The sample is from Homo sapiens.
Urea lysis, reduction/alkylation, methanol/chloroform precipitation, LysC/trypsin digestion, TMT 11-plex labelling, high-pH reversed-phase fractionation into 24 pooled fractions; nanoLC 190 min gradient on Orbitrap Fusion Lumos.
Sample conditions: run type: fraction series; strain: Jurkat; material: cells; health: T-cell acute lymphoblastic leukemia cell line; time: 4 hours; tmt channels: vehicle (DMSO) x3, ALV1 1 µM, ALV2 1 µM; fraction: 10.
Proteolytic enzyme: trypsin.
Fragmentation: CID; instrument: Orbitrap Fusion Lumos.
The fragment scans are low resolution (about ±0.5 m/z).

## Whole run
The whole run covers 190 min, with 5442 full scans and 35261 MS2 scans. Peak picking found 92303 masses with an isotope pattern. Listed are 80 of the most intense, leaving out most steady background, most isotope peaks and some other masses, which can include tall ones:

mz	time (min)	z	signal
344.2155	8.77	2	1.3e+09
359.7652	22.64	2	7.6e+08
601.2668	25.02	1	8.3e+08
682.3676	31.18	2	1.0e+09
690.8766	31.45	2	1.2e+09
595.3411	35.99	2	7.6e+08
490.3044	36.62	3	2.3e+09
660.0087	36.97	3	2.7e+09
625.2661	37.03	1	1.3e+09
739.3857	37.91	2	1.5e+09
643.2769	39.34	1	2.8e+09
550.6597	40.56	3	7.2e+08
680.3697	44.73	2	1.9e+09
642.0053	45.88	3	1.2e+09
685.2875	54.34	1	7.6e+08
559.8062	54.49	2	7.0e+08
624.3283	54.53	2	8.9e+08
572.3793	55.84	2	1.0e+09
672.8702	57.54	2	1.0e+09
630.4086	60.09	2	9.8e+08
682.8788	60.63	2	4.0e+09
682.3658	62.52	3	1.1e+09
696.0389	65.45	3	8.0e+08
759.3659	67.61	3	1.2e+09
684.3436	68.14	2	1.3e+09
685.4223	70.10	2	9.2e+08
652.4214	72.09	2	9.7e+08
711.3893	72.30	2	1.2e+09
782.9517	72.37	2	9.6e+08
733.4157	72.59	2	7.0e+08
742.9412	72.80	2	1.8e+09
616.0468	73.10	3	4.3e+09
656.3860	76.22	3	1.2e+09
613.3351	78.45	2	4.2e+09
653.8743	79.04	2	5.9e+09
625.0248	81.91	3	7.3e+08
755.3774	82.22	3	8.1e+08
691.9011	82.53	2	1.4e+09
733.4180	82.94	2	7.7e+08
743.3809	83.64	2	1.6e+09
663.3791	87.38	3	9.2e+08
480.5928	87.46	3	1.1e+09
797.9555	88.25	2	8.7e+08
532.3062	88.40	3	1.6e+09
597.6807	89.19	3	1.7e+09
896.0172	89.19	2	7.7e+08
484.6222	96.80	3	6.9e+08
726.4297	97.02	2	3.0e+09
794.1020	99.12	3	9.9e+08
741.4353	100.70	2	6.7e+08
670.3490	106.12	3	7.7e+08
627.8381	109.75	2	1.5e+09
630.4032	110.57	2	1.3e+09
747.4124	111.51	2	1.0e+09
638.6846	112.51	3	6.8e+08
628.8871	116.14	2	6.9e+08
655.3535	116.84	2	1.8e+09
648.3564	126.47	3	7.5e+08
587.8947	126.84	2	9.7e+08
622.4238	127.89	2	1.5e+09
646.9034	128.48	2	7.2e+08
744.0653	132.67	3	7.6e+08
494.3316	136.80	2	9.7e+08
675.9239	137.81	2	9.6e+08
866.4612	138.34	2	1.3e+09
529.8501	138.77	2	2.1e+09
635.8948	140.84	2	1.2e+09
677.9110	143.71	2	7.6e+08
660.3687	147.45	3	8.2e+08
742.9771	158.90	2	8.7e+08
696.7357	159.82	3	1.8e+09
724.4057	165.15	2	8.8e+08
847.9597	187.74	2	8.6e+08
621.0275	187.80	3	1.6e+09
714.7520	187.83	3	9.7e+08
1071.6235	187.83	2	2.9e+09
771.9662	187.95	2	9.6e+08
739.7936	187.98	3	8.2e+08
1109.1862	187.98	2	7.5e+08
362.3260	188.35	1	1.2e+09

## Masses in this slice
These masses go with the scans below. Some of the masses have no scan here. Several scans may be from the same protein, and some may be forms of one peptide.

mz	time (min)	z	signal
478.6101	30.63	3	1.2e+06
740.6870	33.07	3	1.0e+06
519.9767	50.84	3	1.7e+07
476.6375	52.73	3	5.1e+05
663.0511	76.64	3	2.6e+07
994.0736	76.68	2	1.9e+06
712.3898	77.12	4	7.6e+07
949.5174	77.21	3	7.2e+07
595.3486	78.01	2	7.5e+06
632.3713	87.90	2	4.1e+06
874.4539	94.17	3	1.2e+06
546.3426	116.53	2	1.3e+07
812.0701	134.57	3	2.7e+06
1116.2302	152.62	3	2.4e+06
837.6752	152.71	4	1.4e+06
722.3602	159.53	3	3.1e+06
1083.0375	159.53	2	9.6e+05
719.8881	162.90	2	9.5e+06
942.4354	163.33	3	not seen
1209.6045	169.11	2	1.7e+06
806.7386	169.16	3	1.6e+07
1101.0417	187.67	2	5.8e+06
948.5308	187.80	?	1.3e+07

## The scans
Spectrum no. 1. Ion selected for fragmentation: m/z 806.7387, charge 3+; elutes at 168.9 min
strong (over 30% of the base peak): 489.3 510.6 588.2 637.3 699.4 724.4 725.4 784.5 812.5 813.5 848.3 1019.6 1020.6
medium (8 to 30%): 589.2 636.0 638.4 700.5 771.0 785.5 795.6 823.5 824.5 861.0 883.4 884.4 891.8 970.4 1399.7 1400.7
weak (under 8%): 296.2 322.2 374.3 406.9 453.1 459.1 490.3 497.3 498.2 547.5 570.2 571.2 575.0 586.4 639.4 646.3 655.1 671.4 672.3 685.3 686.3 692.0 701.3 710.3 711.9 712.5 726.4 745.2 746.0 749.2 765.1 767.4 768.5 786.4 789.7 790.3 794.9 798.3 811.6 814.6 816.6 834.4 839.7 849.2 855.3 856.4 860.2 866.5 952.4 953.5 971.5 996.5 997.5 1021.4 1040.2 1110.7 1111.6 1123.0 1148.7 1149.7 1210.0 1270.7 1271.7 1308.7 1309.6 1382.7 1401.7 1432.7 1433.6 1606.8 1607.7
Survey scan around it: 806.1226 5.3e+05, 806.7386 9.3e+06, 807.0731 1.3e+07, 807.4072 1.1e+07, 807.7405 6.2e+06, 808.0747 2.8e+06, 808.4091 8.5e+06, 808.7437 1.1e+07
Identified fragments:
y2+ 322.2
b3+ 489.3
b3+ isotope 490.3
y9++ 510.6
y10++ 575.0
b4+ 586.4
b10++ 636.0
y5+ 637.3
y5+ isotope 638.4
a5+ 671.4
b5+ 699.4
y6+ 724.4
y6+ isotope 725.4
a6+ 784.5
y14-H2O++ 794.9
b6+ 812.5
y7+ 823.5
y7+ isotope 824.5
b14++ 848.3
b15++ 891.8
b8+ 996.5
y9+ 1019.6
b18-H2O++ 1040.2
b9+ 1110.7
y10+ 1148.7
y10+ isotope 1149.7
b10+ 1270.7
b10+ isotope 1271.7
y11+ 1308.7
b11+ 1399.7
b11+ isotope 1400.7
y14+ 1606.8
Top hit: [+229.1629]-GSDPLLPSNC[+57.0215]EPVVSPSMFR
Estimated confidence: confident
Protein: mRNA (2'-O-methyladenosine-N(6)-)-methyltransferase (PCIF1, Q9H4Z3)

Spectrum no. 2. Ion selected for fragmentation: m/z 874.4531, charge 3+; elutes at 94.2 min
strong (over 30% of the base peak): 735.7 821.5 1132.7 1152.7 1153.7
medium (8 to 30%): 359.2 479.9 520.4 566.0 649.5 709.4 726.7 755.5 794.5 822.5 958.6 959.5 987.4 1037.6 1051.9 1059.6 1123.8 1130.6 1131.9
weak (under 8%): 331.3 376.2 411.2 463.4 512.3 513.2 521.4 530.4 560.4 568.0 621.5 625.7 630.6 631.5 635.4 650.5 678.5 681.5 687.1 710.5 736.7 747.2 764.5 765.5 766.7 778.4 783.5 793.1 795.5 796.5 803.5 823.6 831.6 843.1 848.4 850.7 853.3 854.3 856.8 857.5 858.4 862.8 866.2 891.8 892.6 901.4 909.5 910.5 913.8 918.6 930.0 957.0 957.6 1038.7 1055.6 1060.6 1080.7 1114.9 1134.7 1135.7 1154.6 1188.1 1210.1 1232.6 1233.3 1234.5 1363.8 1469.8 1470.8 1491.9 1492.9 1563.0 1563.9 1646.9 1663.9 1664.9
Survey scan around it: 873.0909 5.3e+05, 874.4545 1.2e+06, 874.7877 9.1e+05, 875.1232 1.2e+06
Identified fragments:
a1+ 331.3
b1+ 359.2
y2+ 463.4
y7++ 479.9
y3+ 520.4
y3+ isotope 521.4
y8++ 530.4
y9++ or y14-H2O+++ 566.0
y4+ 649.5
y4+ isotope 650.5
y11++ 687.1
b5+ 709.4
b5+ isotope 710.5
y12-H2O++ 726.7
y12++ 735.7
y20+++ 755.5
y5+ 764.5
y5+ isotope 765.5
y13++ 793.1
y6+ 821.5
y6+ isotope 822.5
b7+ 909.5
b7+ isotope 910.5
y7+ 958.6
y7+ isotope 959.5
b17++ 987.4
b8+ 1037.6
b8+ isotope 1038.7
b18++ 1051.9
y8+ 1059.6
y8+ isotope 1060.6
b20++ 1123.8
y9+ 1130.6
y20++ 1131.9
b9-H2O+ 1134.7
b9-NH3+ 1135.7
b9+ 1152.7
b9+ isotope 1153.7
y12+ 1469.8
y12+ isotope 1470.8
b12+ 1491.9
b12+ isotope 1492.9
b13+ 1563.0
b13+ isotope 1563.9
b14+ 1663.9
Top hit: [+229.1629]-EPGPVSLQDPLEATHGDEGSK[+229.1629]
Estimated confidence: confident
Protein: Isoform 6 of Spermatogenesis-associated protein 13 (SPATA13, Q96N96-6)

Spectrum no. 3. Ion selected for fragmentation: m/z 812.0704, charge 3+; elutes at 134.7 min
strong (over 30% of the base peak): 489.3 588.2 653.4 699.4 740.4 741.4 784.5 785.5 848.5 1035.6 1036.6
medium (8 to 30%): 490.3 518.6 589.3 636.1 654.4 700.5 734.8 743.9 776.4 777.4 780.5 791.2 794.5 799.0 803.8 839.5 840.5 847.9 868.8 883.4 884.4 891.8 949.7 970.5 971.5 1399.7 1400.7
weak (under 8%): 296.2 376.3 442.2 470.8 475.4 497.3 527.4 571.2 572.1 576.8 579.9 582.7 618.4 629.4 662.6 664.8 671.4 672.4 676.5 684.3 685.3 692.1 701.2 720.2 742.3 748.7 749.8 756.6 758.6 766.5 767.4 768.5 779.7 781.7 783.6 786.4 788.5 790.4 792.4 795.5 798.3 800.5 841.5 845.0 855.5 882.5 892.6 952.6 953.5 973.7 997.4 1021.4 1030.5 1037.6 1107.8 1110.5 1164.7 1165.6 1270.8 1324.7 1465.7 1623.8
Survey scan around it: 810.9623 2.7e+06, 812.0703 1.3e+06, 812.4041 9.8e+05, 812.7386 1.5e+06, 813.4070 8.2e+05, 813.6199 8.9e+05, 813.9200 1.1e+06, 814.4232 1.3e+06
Against scan 1, this peptide measures about 16.00 Da heavier. Recurring here: scan 1's b3+, b5+, b9+, b10+, b10++, b11+, b14++ and b15++. Shifted by that mass, divided by the ion's charge: that scan's y5+ to 653.4, y6+ to 740.4, y7+ to 839.5, y9+ to 1035.6, y9++ to 518.6.
Identified fragments:
b3+ 489.3
b3+ isotope 490.3
y9++ 518.6
y10++ 582.7
b10++ 636.1
y5+ 653.4
y5+ isotope 654.4
a5+ 671.4
b5+ 699.4
y6+ 740.4
y6+ isotope 741.4
a6+ 784.5
b6-H2O+ 794.5
b6-H2O+ isotope 795.5
y7+ 839.5
y7+ isotope 840.5
b14++ 847.9
y15++ 868.8
b15-H2O++ 882.5
b15++ 891.8
y17++ 973.7
y9+ 1035.6
b9+ 1110.5
y10+ 1164.7
b10+ 1270.8
y11+ 1324.7
b11+ 1399.7
b11+ isotope 1400.7
Top hit: [+229.1629]-GSDPLLPSNC[+57.0215]EPVVSPSM[+15.9949]FR
Estimated confidence: confident
Protein: mRNA (2'-O-methyladenosine-N(6)-)-methyltransferase (PCIF1, Q9H4Z3)

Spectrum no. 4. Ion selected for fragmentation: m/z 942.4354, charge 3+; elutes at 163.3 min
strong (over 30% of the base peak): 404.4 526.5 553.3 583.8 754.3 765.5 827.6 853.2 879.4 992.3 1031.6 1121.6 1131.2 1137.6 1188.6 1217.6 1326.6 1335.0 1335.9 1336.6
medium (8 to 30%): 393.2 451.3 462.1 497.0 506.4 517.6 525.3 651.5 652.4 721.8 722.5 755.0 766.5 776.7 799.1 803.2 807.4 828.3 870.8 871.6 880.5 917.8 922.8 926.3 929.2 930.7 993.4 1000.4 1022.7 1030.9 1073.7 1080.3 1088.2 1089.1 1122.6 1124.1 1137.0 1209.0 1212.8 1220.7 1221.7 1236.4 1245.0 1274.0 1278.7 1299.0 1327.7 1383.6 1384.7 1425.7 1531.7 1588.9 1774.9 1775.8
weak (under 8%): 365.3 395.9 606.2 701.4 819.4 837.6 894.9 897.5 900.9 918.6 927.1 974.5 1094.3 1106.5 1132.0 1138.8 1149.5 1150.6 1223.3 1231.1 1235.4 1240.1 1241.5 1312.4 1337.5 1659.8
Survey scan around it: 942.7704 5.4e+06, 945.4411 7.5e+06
Identified fragments:
a1+ 365.3
b1+ 393.2
y6++ 404.4
y3+ 451.3
a2+ 525.3
y8++ 526.5
b2+ 553.3
y9++ 583.8
y5+ 651.5
y5+ isotope 652.4
y11++ 721.8
b4+ 765.5
b4+ isotope 766.5
y12++ 803.2
y6+ 807.4
y13++ 853.2
b5+ 879.4
y14++ 917.8
b6+ 992.3
b6+ isotope 993.4
y16++ 1030.9
b15++ 1088.2
b7+ 1121.6
b7+ isotope 1122.6
y18++ 1137.0
y9-NH3+ 1149.5
b8+ 1220.7
b8+ isotope 1221.7
b18++ 1245.0
b19++ 1326.6
b9+ 1383.6
b11+ 1659.8
b12+ 1774.9
Top hit: [+229.1629]-YC[+57.0215]PDNLEVYFEDEDRAELYR
Estimated confidence: confident
Protein: Tetratricopeptide repeat protein 4 (TTC4, O95801)

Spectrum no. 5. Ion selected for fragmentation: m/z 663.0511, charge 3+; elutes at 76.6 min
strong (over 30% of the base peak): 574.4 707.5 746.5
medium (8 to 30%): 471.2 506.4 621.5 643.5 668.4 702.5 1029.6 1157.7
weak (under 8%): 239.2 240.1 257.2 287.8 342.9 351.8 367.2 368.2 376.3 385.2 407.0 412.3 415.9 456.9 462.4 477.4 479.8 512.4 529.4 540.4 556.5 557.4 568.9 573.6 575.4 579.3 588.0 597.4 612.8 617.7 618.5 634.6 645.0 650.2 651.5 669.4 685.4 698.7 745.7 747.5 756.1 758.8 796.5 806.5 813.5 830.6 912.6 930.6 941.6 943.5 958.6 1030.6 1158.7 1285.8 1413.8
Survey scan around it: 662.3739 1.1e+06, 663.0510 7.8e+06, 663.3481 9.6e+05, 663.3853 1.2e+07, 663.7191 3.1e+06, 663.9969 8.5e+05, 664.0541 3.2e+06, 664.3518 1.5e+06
Identified fragments:
y3++ 287.8
y1+ 376.3
y5++ 415.9
b6-H2O++ 456.9
y2+ 477.4
y6++ 479.8
b7-H2O++ 506.4
y3-H2O+ 556.5
y3-H2O+ isotope 557.4
y3+ 574.4
y3+ isotope 575.4
b8++ 579.3
b3+ 618.5
y9++ 621.5
b9++ 643.5
y4+ 702.5
b10++ 707.5
b4+ 746.5
b4+ isotope 747.5
y5+ 830.6
b6+ 930.6
y6+ 958.6
b7+ 1029.6
b7+ isotope 1030.6
b8+ 1157.7
b8+ isotope 1158.7
b9+ 1285.8
b10+ 1413.8
Top hit: [+229.1629]-QIFQPSVQQQPTK[+229.1629]
Estimated confidence: confident
Protein: Zinc finger MYM-type protein 2 (ZMYM2, Q9UBW7)

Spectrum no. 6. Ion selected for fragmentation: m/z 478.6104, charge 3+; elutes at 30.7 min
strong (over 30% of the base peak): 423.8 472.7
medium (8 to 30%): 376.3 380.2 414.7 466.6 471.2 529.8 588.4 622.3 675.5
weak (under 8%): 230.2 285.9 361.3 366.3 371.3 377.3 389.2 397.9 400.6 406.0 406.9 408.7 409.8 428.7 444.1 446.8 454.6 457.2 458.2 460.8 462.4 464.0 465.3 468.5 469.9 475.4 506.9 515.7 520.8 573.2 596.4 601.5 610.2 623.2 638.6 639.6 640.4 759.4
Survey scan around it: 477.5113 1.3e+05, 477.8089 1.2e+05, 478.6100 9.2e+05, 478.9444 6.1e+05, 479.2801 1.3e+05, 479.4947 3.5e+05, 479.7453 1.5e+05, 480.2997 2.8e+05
Identified fragments:
y1+ 376.3
y1+ isotope 377.3
b4++ 380.2
y5++ 406.9
b5-H2O++ 414.7
b5++ 423.8
b6-H2O++ 471.2
precursor-H2O+++ 472.7
y2+ 475.4
b7++ 529.8
y3+ 588.4
b3+ 622.3
b3+ isotope 623.2
y4+ 675.5
b4+ 759.4
Top hit: [+229.1629]-NYDHSLVK[+229.1629]
Estimated confidence: confident
Protein: 2-5A-dependent ribonuclease (RNASEL, Q05823)

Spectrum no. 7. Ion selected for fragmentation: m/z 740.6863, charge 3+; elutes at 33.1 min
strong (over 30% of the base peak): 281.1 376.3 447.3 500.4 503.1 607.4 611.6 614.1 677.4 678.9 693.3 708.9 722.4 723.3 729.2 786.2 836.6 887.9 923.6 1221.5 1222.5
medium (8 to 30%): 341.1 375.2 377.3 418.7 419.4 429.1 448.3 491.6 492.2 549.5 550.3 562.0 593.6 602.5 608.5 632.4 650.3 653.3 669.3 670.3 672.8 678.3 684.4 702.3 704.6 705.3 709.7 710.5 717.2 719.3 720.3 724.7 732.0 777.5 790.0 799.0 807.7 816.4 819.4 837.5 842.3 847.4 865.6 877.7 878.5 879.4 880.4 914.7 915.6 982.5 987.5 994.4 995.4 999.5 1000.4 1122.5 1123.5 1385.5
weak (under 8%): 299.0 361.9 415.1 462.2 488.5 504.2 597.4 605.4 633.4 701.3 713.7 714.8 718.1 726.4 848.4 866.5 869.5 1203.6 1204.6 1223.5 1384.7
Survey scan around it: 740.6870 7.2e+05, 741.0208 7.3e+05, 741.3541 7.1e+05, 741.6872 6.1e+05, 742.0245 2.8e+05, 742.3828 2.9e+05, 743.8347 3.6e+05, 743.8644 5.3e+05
Identified fragments:
y4++ 361.9
b3+ 375.2
y1+ 376.3
y1+ isotope 377.3
y5++ 418.7
y2+ 447.3
y2+ isotope 448.3
b4+ 462.2
y6++ 500.4
b10++ 562.0
b11-H2O++ 602.5
y3+ 607.4
y3+ isotope 608.5
b11++ 611.6
y8++ 614.1
b6-H2O+ 632.4
b6+ 650.3
b12++ 693.3
b7-H2O+ 719.3
y4+ 722.4
y11++ 786.2
b14++ 807.7
y5-NH3+ 819.4
y12++ 836.6
b8-H2O+ 847.4
y14++ 923.6
y6-NH3+ 982.5
y15++ 987.5
b9+ 994.4
b9+ isotope 995.4
y6+ 999.5
y6+ isotope 1000.4
b10+ 1122.5
b11-H2O+ 1203.6
b11+ 1221.5
b12+ 1384.7
Top hit: VFQSSTSQEQVYNDC[+57.0215]AK[+229.1629]
Estimated confidence: confident
Protein: Kinesin-1 heavy chain (KIF5B, P33176)

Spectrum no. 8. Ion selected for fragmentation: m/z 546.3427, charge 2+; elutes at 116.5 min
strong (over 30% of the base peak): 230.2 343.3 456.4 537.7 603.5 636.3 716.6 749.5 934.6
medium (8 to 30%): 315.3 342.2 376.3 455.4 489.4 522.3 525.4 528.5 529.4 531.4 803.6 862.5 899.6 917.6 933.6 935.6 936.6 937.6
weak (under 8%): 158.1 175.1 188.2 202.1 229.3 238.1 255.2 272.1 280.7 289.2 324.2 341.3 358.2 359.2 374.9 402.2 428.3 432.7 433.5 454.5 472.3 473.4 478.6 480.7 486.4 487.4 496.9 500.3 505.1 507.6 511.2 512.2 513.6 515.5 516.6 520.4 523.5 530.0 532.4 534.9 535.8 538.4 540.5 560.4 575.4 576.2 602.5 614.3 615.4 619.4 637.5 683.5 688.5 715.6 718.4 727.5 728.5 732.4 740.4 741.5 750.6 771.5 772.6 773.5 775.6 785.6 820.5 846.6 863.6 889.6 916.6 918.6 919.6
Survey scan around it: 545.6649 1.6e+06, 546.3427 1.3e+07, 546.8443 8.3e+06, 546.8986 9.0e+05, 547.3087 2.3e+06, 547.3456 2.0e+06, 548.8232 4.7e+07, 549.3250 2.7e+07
Identified fragments:
y1+ 175.1
y2-NH3+ 272.1
y2+ 289.2
a1+ 315.3
b1+ 343.3
y3-NH3+ 359.2
y3+ 376.3
a2+ 428.3
b2+ 456.4
y4-NH3+ 472.3
y4-NH3+ isotope 473.4
y4+ 489.4
precursor-H2O++ 537.7
a3+ 575.4
b3+ 603.5
y5-NH3+ 619.4
y5+ 636.3
y5+ isotope 637.5
a4+ 688.5
b4+ 716.6
y6-NH3+ 732.4
y6+ 749.5
y6+ isotope 750.6
b5-H2O+ 785.6
b5+ 803.6
a6+ 889.6
b6-H2O+ 899.6
b6+ 917.6
b6+ isotope 918.6
Top hit: [+229.1629]-LIFLSNR
Estimated confidence: confident
Protein: eEF1A lysine and N-terminal methyltransferase (METTL13, Q8N6R0)

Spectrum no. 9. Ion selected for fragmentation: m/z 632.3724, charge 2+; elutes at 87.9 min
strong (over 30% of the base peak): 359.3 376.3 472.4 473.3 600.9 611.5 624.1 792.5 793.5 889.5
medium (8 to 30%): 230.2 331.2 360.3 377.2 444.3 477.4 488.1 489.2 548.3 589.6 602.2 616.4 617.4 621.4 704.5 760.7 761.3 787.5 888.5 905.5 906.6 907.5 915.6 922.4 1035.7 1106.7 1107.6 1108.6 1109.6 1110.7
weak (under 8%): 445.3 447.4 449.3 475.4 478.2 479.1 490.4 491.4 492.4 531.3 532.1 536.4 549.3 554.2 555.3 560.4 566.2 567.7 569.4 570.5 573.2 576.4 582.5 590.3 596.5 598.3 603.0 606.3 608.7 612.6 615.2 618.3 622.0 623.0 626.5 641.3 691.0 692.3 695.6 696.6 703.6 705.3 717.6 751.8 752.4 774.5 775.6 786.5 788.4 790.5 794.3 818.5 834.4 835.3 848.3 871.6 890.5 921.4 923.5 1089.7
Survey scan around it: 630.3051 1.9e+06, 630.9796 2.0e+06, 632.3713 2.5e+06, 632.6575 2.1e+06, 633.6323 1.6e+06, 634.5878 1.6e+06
Identified fragments: none
Top hit: unassigned

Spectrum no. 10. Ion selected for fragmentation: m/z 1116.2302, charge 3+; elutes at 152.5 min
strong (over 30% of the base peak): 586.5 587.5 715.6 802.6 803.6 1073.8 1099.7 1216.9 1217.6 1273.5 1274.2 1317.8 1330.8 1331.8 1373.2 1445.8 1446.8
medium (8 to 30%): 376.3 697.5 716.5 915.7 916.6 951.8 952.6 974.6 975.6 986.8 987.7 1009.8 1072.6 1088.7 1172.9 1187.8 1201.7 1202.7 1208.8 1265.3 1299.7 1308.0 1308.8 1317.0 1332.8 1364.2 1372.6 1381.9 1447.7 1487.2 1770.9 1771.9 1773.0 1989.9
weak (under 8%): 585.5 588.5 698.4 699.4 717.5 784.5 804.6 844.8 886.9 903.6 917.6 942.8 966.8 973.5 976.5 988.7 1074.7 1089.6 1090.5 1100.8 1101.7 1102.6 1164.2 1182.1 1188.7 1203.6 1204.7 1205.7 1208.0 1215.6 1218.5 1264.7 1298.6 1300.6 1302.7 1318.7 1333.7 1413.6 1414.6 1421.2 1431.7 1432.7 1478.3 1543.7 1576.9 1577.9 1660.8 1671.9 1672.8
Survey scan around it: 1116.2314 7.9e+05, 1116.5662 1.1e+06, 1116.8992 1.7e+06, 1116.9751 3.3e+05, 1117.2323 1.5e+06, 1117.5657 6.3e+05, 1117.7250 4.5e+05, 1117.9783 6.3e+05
Identified fragments:
y1+ 376.3
y3+ 586.5
y3+ isotope 587.5
y4-H2O+ or b5-H2O+ 697.5
y4+ 715.6
y4+ isotope 716.5
y5+ 802.6
y5+ isotope 803.6
b7+ 903.6
y6+ 915.7
y6+ isotope 916.6
y16++ 951.8
b8+ 974.6
b8+ isotope 975.6
y7+ 986.8
y7+ isotope 987.7
y18++ 1073.8
b9+ 1088.7
b9+ isotope 1089.6
y8-H2O+ 1099.7
b10+ 1201.7
y9+ 1204.7
y9+ isotope 1205.7
b22++ 1216.9
y22++ or b23++ 1273.5
a11+ 1302.7
y23++ or b24++ 1317.0
b11+ 1330.8
b12+ 1445.8
b12+ isotope 1446.8
y13+ 1576.9
b14+ 1671.9
b15+ 1770.9
Top hit: [+229.1629]-GINSNSTANLEDPEVGDAESMAISEPIK[+229.1629]
Estimated confidence: confident
Protein: Paraneoplastic antigen-like protein 8A (PNMA8A, Q86V59)

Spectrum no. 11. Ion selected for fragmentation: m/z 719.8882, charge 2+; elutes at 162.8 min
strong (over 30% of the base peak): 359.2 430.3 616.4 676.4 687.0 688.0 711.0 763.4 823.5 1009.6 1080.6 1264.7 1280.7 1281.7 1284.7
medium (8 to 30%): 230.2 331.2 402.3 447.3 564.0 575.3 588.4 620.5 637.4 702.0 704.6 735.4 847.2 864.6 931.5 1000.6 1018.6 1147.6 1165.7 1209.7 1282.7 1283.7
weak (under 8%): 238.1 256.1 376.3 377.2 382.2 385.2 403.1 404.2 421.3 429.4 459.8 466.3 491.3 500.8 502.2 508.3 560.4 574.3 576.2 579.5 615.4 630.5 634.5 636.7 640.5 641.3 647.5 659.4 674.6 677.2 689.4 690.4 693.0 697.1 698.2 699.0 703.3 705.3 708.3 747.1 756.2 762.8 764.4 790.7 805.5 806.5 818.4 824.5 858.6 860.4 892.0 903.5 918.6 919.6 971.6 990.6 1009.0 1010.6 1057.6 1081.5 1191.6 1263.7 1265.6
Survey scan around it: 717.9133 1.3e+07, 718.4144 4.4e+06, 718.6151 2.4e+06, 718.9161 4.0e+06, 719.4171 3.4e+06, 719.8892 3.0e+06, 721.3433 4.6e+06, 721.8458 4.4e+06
Identified fragments:
a1+ 331.2
b1+ 359.2
a2+ 402.3
y3+ 421.3
b2+ 430.3
y4-NH3+ 491.3
y4+ 508.3
a3+ 588.4
b3+ 616.4
y6-NH3+ 659.4
y6+ 676.4
precursor-H2O++ 711.0
a4+ 735.4
b4+ 763.4
b4+ isotope 764.4
y7-H2O+ 805.5
y7-NH3+ 806.5
y7+ 823.5
y7+ isotope 824.5
b5+ 860.4
a6+ 903.5
b6+ 931.5
a7+ 990.6
b7-H2O+ 1000.6
y8+ 1009.6
y8+ isotope 1010.6
b7+ 1018.6
y9+ 1080.6
y9+ isotope 1081.5
b8-H2O+ 1147.6
b8+ 1165.7
b9+ 1264.7
b9+ isotope 1265.6
Top hit: [+229.1629]-EAWFPASFVR
Estimated confidence: confident
Protein: Isoform 6 of Spermatogenesis-associated protein 13 (SPATA13, Q96N96-6) (or a close relative)

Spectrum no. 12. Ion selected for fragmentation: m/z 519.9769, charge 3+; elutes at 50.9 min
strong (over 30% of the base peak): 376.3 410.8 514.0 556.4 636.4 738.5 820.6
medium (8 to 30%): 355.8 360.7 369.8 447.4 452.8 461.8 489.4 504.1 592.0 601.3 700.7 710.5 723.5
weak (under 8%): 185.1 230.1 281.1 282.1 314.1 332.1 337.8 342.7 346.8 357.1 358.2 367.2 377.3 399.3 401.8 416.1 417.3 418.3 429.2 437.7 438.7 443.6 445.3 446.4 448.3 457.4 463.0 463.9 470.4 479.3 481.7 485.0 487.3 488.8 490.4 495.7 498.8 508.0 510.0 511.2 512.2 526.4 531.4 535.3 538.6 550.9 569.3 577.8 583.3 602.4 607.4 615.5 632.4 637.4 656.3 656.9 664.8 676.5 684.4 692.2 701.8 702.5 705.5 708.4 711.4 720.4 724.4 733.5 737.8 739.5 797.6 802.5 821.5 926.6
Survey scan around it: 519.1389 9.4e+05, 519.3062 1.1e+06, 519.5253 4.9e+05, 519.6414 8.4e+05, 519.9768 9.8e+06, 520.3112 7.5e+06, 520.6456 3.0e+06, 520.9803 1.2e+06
Identified fragments:
b5-H2O++ 360.7
b5++ 369.8
y1+ 376.3
y1+ isotope 377.3
y5++ 410.8
b7-H2O++ 452.8
b2+ 457.4
b7++ 461.8
y6++ 479.3
y2+ 489.4
y2+ isotope 490.4
precursor-H2O+++ 514.0
b8++ 535.3
b9++ 592.0
b4+ 601.3
b4+ isotope 602.4
y3+ 636.4
y3+ isotope 637.4
y4-H2O+ 705.5
a5+ 710.5
b5-H2O+ 720.4
y4+ 723.5
y4+ isotope 724.4
b5+ 738.5
b5+ isotope 739.5
y5+ 820.6
y5+ isotope 821.5
Top hit: [+229.1629]-QVGSHPSFLK[+229.1629]
Estimated confidence: confident
Protein: Zinc finger MYM-type protein 2 (ZMYM2, Q9UBW7)

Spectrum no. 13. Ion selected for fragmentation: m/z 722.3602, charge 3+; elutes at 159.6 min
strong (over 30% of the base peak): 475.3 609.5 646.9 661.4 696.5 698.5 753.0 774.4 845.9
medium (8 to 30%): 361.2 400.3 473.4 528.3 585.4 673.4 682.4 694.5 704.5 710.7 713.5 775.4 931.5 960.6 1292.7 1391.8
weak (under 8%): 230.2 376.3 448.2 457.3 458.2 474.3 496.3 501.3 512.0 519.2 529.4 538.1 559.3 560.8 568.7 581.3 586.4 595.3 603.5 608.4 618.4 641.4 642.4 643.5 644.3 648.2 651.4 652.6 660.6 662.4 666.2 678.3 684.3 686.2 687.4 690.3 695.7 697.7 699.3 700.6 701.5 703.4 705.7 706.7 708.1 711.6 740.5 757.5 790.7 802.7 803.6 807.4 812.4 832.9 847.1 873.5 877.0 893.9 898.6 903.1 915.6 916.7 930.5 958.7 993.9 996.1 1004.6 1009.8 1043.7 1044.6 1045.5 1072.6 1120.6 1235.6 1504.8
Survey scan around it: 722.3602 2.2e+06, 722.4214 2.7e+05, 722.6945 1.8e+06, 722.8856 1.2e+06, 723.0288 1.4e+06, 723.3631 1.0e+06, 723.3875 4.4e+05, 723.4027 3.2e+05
Identified fragments:
y3+ 361.2
y4+ 475.3
b8++ 560.8
b4+ 585.4
b4+ isotope 586.4
y10++ 603.5
b9-H2O++ 609.5
b9++ 618.4
y5-NH3+ 644.3
b10++ 646.9
y5+ 661.4
y5+ isotope 662.4
b11++ 696.5
b5+ 698.5
b5+ isotope 699.3
b12++ 753.0
y6+ 774.4
y6+ isotope 775.4
b13++ 845.9
y7+ 873.5
y8+ 930.5
b15++ 931.5
b7+ 960.6
b16++ 996.1
y9+ 1045.5
b8+ 1120.6
b9+ 1235.6
b10+ 1292.7
b11+ 1391.8
b12+ 1504.8
Top hit: [+229.1629]-AQGVLFDC[+57.0215]DGVLWNGER
Estimated confidence: confident
Protein: Chronophin (PDXP, Q96GD0)

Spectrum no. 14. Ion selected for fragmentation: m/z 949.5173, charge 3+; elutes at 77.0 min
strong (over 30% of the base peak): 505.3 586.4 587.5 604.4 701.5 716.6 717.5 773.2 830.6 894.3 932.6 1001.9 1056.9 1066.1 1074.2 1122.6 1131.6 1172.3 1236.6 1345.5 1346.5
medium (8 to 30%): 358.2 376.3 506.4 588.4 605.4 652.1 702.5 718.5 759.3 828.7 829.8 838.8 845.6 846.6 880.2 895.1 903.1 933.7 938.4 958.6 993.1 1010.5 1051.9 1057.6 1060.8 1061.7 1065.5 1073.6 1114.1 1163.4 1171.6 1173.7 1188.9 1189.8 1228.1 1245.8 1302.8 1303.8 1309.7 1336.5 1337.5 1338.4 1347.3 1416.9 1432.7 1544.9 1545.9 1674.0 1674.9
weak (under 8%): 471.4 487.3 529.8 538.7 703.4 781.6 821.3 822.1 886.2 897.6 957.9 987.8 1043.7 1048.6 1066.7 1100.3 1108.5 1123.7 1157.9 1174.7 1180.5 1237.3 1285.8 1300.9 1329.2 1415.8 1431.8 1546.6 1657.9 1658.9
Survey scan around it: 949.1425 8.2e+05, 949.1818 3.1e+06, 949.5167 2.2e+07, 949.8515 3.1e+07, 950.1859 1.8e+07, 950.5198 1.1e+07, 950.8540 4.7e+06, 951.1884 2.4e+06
Identified fragments:
b1+ 358.2
y1+ 376.3
b2+ 471.4
y2-H2O+ 487.3
y2+ 505.3
y2+ isotope 506.4
b5++ 529.8
b3+ 586.4
b6++ 587.5
y3+ 604.4
y3+ isotope 605.4
y9++ or b7++ 652.1
b4+ 701.5
b4+ isotope 702.5
b8++ 716.6
y4+ 717.5
y4+ isotope 718.5
y11++ or b9++ 773.2
y5+ 845.6
y5+ isotope 846.6
b11++ 894.3
y6+ 932.6
y6+ isotope 933.7
b13++ 1001.9
y7-NH3+ 1043.7
y7+ 1060.8
y7+ isotope 1061.7
y14++ 1073.6
b15++ 1122.6
y15++ 1131.6
b16++ or y8-NH3+ 1171.6
b6+ 1173.7
b6+ isotope 1174.7
y16++ or y8+ 1188.9
b17++ 1236.6
y9+ or b7+ 1302.8
y10+ 1415.8
b8+ 1431.8
y11+ or b9+ 1544.9
b10+ 1658.9
y12+ 1674.0
Top hit: [+229.1629]-QLDDK[+229.1629]DEEINQQSQLVEK[+229.1629]
Estimated confidence: confident
Protein: Kinesin-1 heavy chain (KIF5B, P33176)

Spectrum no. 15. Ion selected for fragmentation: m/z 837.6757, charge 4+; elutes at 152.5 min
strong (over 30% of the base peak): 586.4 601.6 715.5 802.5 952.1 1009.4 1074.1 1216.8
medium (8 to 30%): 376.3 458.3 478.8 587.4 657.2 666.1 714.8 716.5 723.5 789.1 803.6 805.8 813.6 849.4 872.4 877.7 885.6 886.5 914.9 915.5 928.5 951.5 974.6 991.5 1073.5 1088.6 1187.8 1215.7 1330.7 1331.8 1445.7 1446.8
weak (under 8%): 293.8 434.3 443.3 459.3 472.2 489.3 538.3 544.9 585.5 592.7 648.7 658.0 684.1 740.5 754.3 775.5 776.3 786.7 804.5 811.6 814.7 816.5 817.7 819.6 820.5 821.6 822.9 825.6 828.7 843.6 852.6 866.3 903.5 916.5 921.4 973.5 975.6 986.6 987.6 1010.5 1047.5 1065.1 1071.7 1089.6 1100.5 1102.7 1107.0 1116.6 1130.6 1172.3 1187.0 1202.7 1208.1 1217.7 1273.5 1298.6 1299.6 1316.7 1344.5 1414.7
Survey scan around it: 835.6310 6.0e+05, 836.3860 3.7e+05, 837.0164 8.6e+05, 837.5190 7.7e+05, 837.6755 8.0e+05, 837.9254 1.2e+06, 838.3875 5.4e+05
Identified fragments:
y1+ 376.3
y6++ 458.3
y3+ 586.4
y3+ isotope 587.4
b10++ or b4+ 601.6
b11++ 666.1
y4+ 715.5
y4+ isotope 716.5
b12++ 723.5
y13++ 789.1
b6+ or y5+ 802.5
b7-H2O+ 885.6
b7+ 903.5
b16++ 914.9
y16++ 951.5
b8+ 974.6
b8+ isotope 975.6
y7+ 986.6
y17++ 1009.4
y18++ 1073.5
b9+ 1088.6
b9+ isotope 1089.6
b22++ 1216.8
b11+ 1330.7
b12+ 1445.7
b12+ isotope 1446.8
Top hit: [+229.1629]-GINSNSTANLEDPEVGDAESMAISEPIK[+229.1629] isolated at M+1
Estimated confidence: fairly confident
Protein: Paraneoplastic antigen-like protein 8A (PNMA8A, Q86V59)

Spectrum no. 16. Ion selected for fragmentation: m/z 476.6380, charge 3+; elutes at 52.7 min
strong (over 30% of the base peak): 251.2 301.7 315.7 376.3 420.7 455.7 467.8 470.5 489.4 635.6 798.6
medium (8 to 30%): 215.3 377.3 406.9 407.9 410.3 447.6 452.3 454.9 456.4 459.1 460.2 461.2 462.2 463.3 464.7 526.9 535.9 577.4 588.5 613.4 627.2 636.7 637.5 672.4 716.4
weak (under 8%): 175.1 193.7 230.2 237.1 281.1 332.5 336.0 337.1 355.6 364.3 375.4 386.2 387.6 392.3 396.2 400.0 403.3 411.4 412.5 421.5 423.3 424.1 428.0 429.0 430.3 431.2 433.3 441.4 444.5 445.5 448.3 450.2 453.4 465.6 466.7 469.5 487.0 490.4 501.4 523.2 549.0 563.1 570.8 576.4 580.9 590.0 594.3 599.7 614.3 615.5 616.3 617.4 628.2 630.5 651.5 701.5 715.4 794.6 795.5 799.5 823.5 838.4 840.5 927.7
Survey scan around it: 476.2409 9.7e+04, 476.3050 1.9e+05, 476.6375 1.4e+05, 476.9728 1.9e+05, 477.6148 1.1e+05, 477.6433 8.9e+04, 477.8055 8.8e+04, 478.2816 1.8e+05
Identified fragments:
b2++ 251.2
b3++ 315.7
y1+ 376.3
y1+ isotope 377.3
b5++ 420.7
y6++ 464.7
b6++ 470.5
y2+ 489.4
y2+ isotope 490.4
b2+ 501.4
b7++ 526.9
y3+ 588.5
b3-NH3+ 613.4
b3-NH3+ isotope 614.3
b3+ 630.5
y4+ 701.5
y5+ 798.6
y5+ isotope 799.5
b5+ 840.5
y6+ 927.7
Top hit: [+229.1629]-RDEPLVLK[+229.1629]
Estimated confidence: confident
Protein: E3 ubiquitin-protein ligase RNF169 (RNF169, Q8NCN4)

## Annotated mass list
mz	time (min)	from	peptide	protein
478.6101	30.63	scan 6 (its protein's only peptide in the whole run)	[+229.1629]-NYDHSLVK[+229.1629]	RNASEL (rests on one peptide)
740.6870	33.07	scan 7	VFQSSTSQEQVYNDC[+57.0215]AK[+229.1629]	KIF5B
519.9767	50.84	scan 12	[+229.1629]-QVGSHPSFLK[+229.1629]	ZMYM2
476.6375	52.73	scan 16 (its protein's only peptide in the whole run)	[+229.1629]-RDEPLVLK[+229.1629]	RNF169 (rests on one peptide)
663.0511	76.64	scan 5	[+229.1629]-QIFQPSVQQQPTK[+229.1629]	ZMYM2
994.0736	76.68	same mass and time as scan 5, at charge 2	[+229.1629]-QIFQPSVQQQPTK[+229.1629]	ZMYM2
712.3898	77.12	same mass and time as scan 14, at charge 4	[+229.1629]-QLDDK[+229.1629]DEEINQQSQLVEK[+229.1629]	KIF5B
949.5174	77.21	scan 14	[+229.1629]-QLDDK[+229.1629]DEEINQQSQLVEK[+229.1629]	KIF5B
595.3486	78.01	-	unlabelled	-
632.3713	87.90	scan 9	unlabelled	-
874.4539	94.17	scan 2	[+229.1629]-EPGPVSLQDPLEATHGDEGSK[+229.1629]	SPATA13
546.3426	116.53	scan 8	[+229.1629]-LIFLSNR	METTL13
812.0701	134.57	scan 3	[+229.1629]-GSDPLLPSNC[+57.0215]EPVVSPSM[+15.9949]FR	PCIF1
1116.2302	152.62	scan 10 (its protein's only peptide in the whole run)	[+229.1629]-GINSNSTANLEDPEVGDAESMAISEPIK[+229.1629]	PNMA8A (rests on one peptide)
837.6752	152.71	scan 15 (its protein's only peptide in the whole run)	[+229.1629]-GINSNSTANLEDPEVGDAESMAISEPIK[+229.1629] isolated at M+1	PNMA8A (rests on one peptide)
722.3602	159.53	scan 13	[+229.1629]-AQGVLFDC[+57.0215]DGVLWNGER	PDXP
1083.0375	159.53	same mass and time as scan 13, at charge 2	[+229.1629]-AQGVLFDC[+57.0215]DGVLWNGER	PDXP
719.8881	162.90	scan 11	[+229.1629]-EAWFPASFVR	SPATA13 (or a close relative)
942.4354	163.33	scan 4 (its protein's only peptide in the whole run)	[+229.1629]-YC[+57.0215]PDNLEVYFEDEDRAELYR	TTC4 (rests on one peptide)
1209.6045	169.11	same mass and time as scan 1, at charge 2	[+229.1629]-GSDPLLPSNC[+57.0215]EPVVSPSMFR	PCIF1
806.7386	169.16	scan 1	[+229.1629]-GSDPLLPSNC[+57.0215]EPVVSPSMFR	PCIF1
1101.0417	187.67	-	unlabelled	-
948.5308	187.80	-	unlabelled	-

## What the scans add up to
- Scans 2 and 11: 2 peptides of Isoform 6 of Spermatogenesis-associated protein 13 (SPATA13, Q96N96-6). These scans cover residues 512-532 and 818-827 of its 1277 residues. 1 of the peptides could also come from a close relative.
- Scans 5 and 12: 2 peptides of Zinc finger MYM-type protein 2 (ZMYM2, Q9UBW7). These scans cover residues 313-325 and 504-513 of its 1377 residues.
- Scans 7 and 14: 2 peptides of Kinesin-1 heavy chain (KIF5B, P33176). These scans cover residues 51-67 and 431-448 of its 963 residues.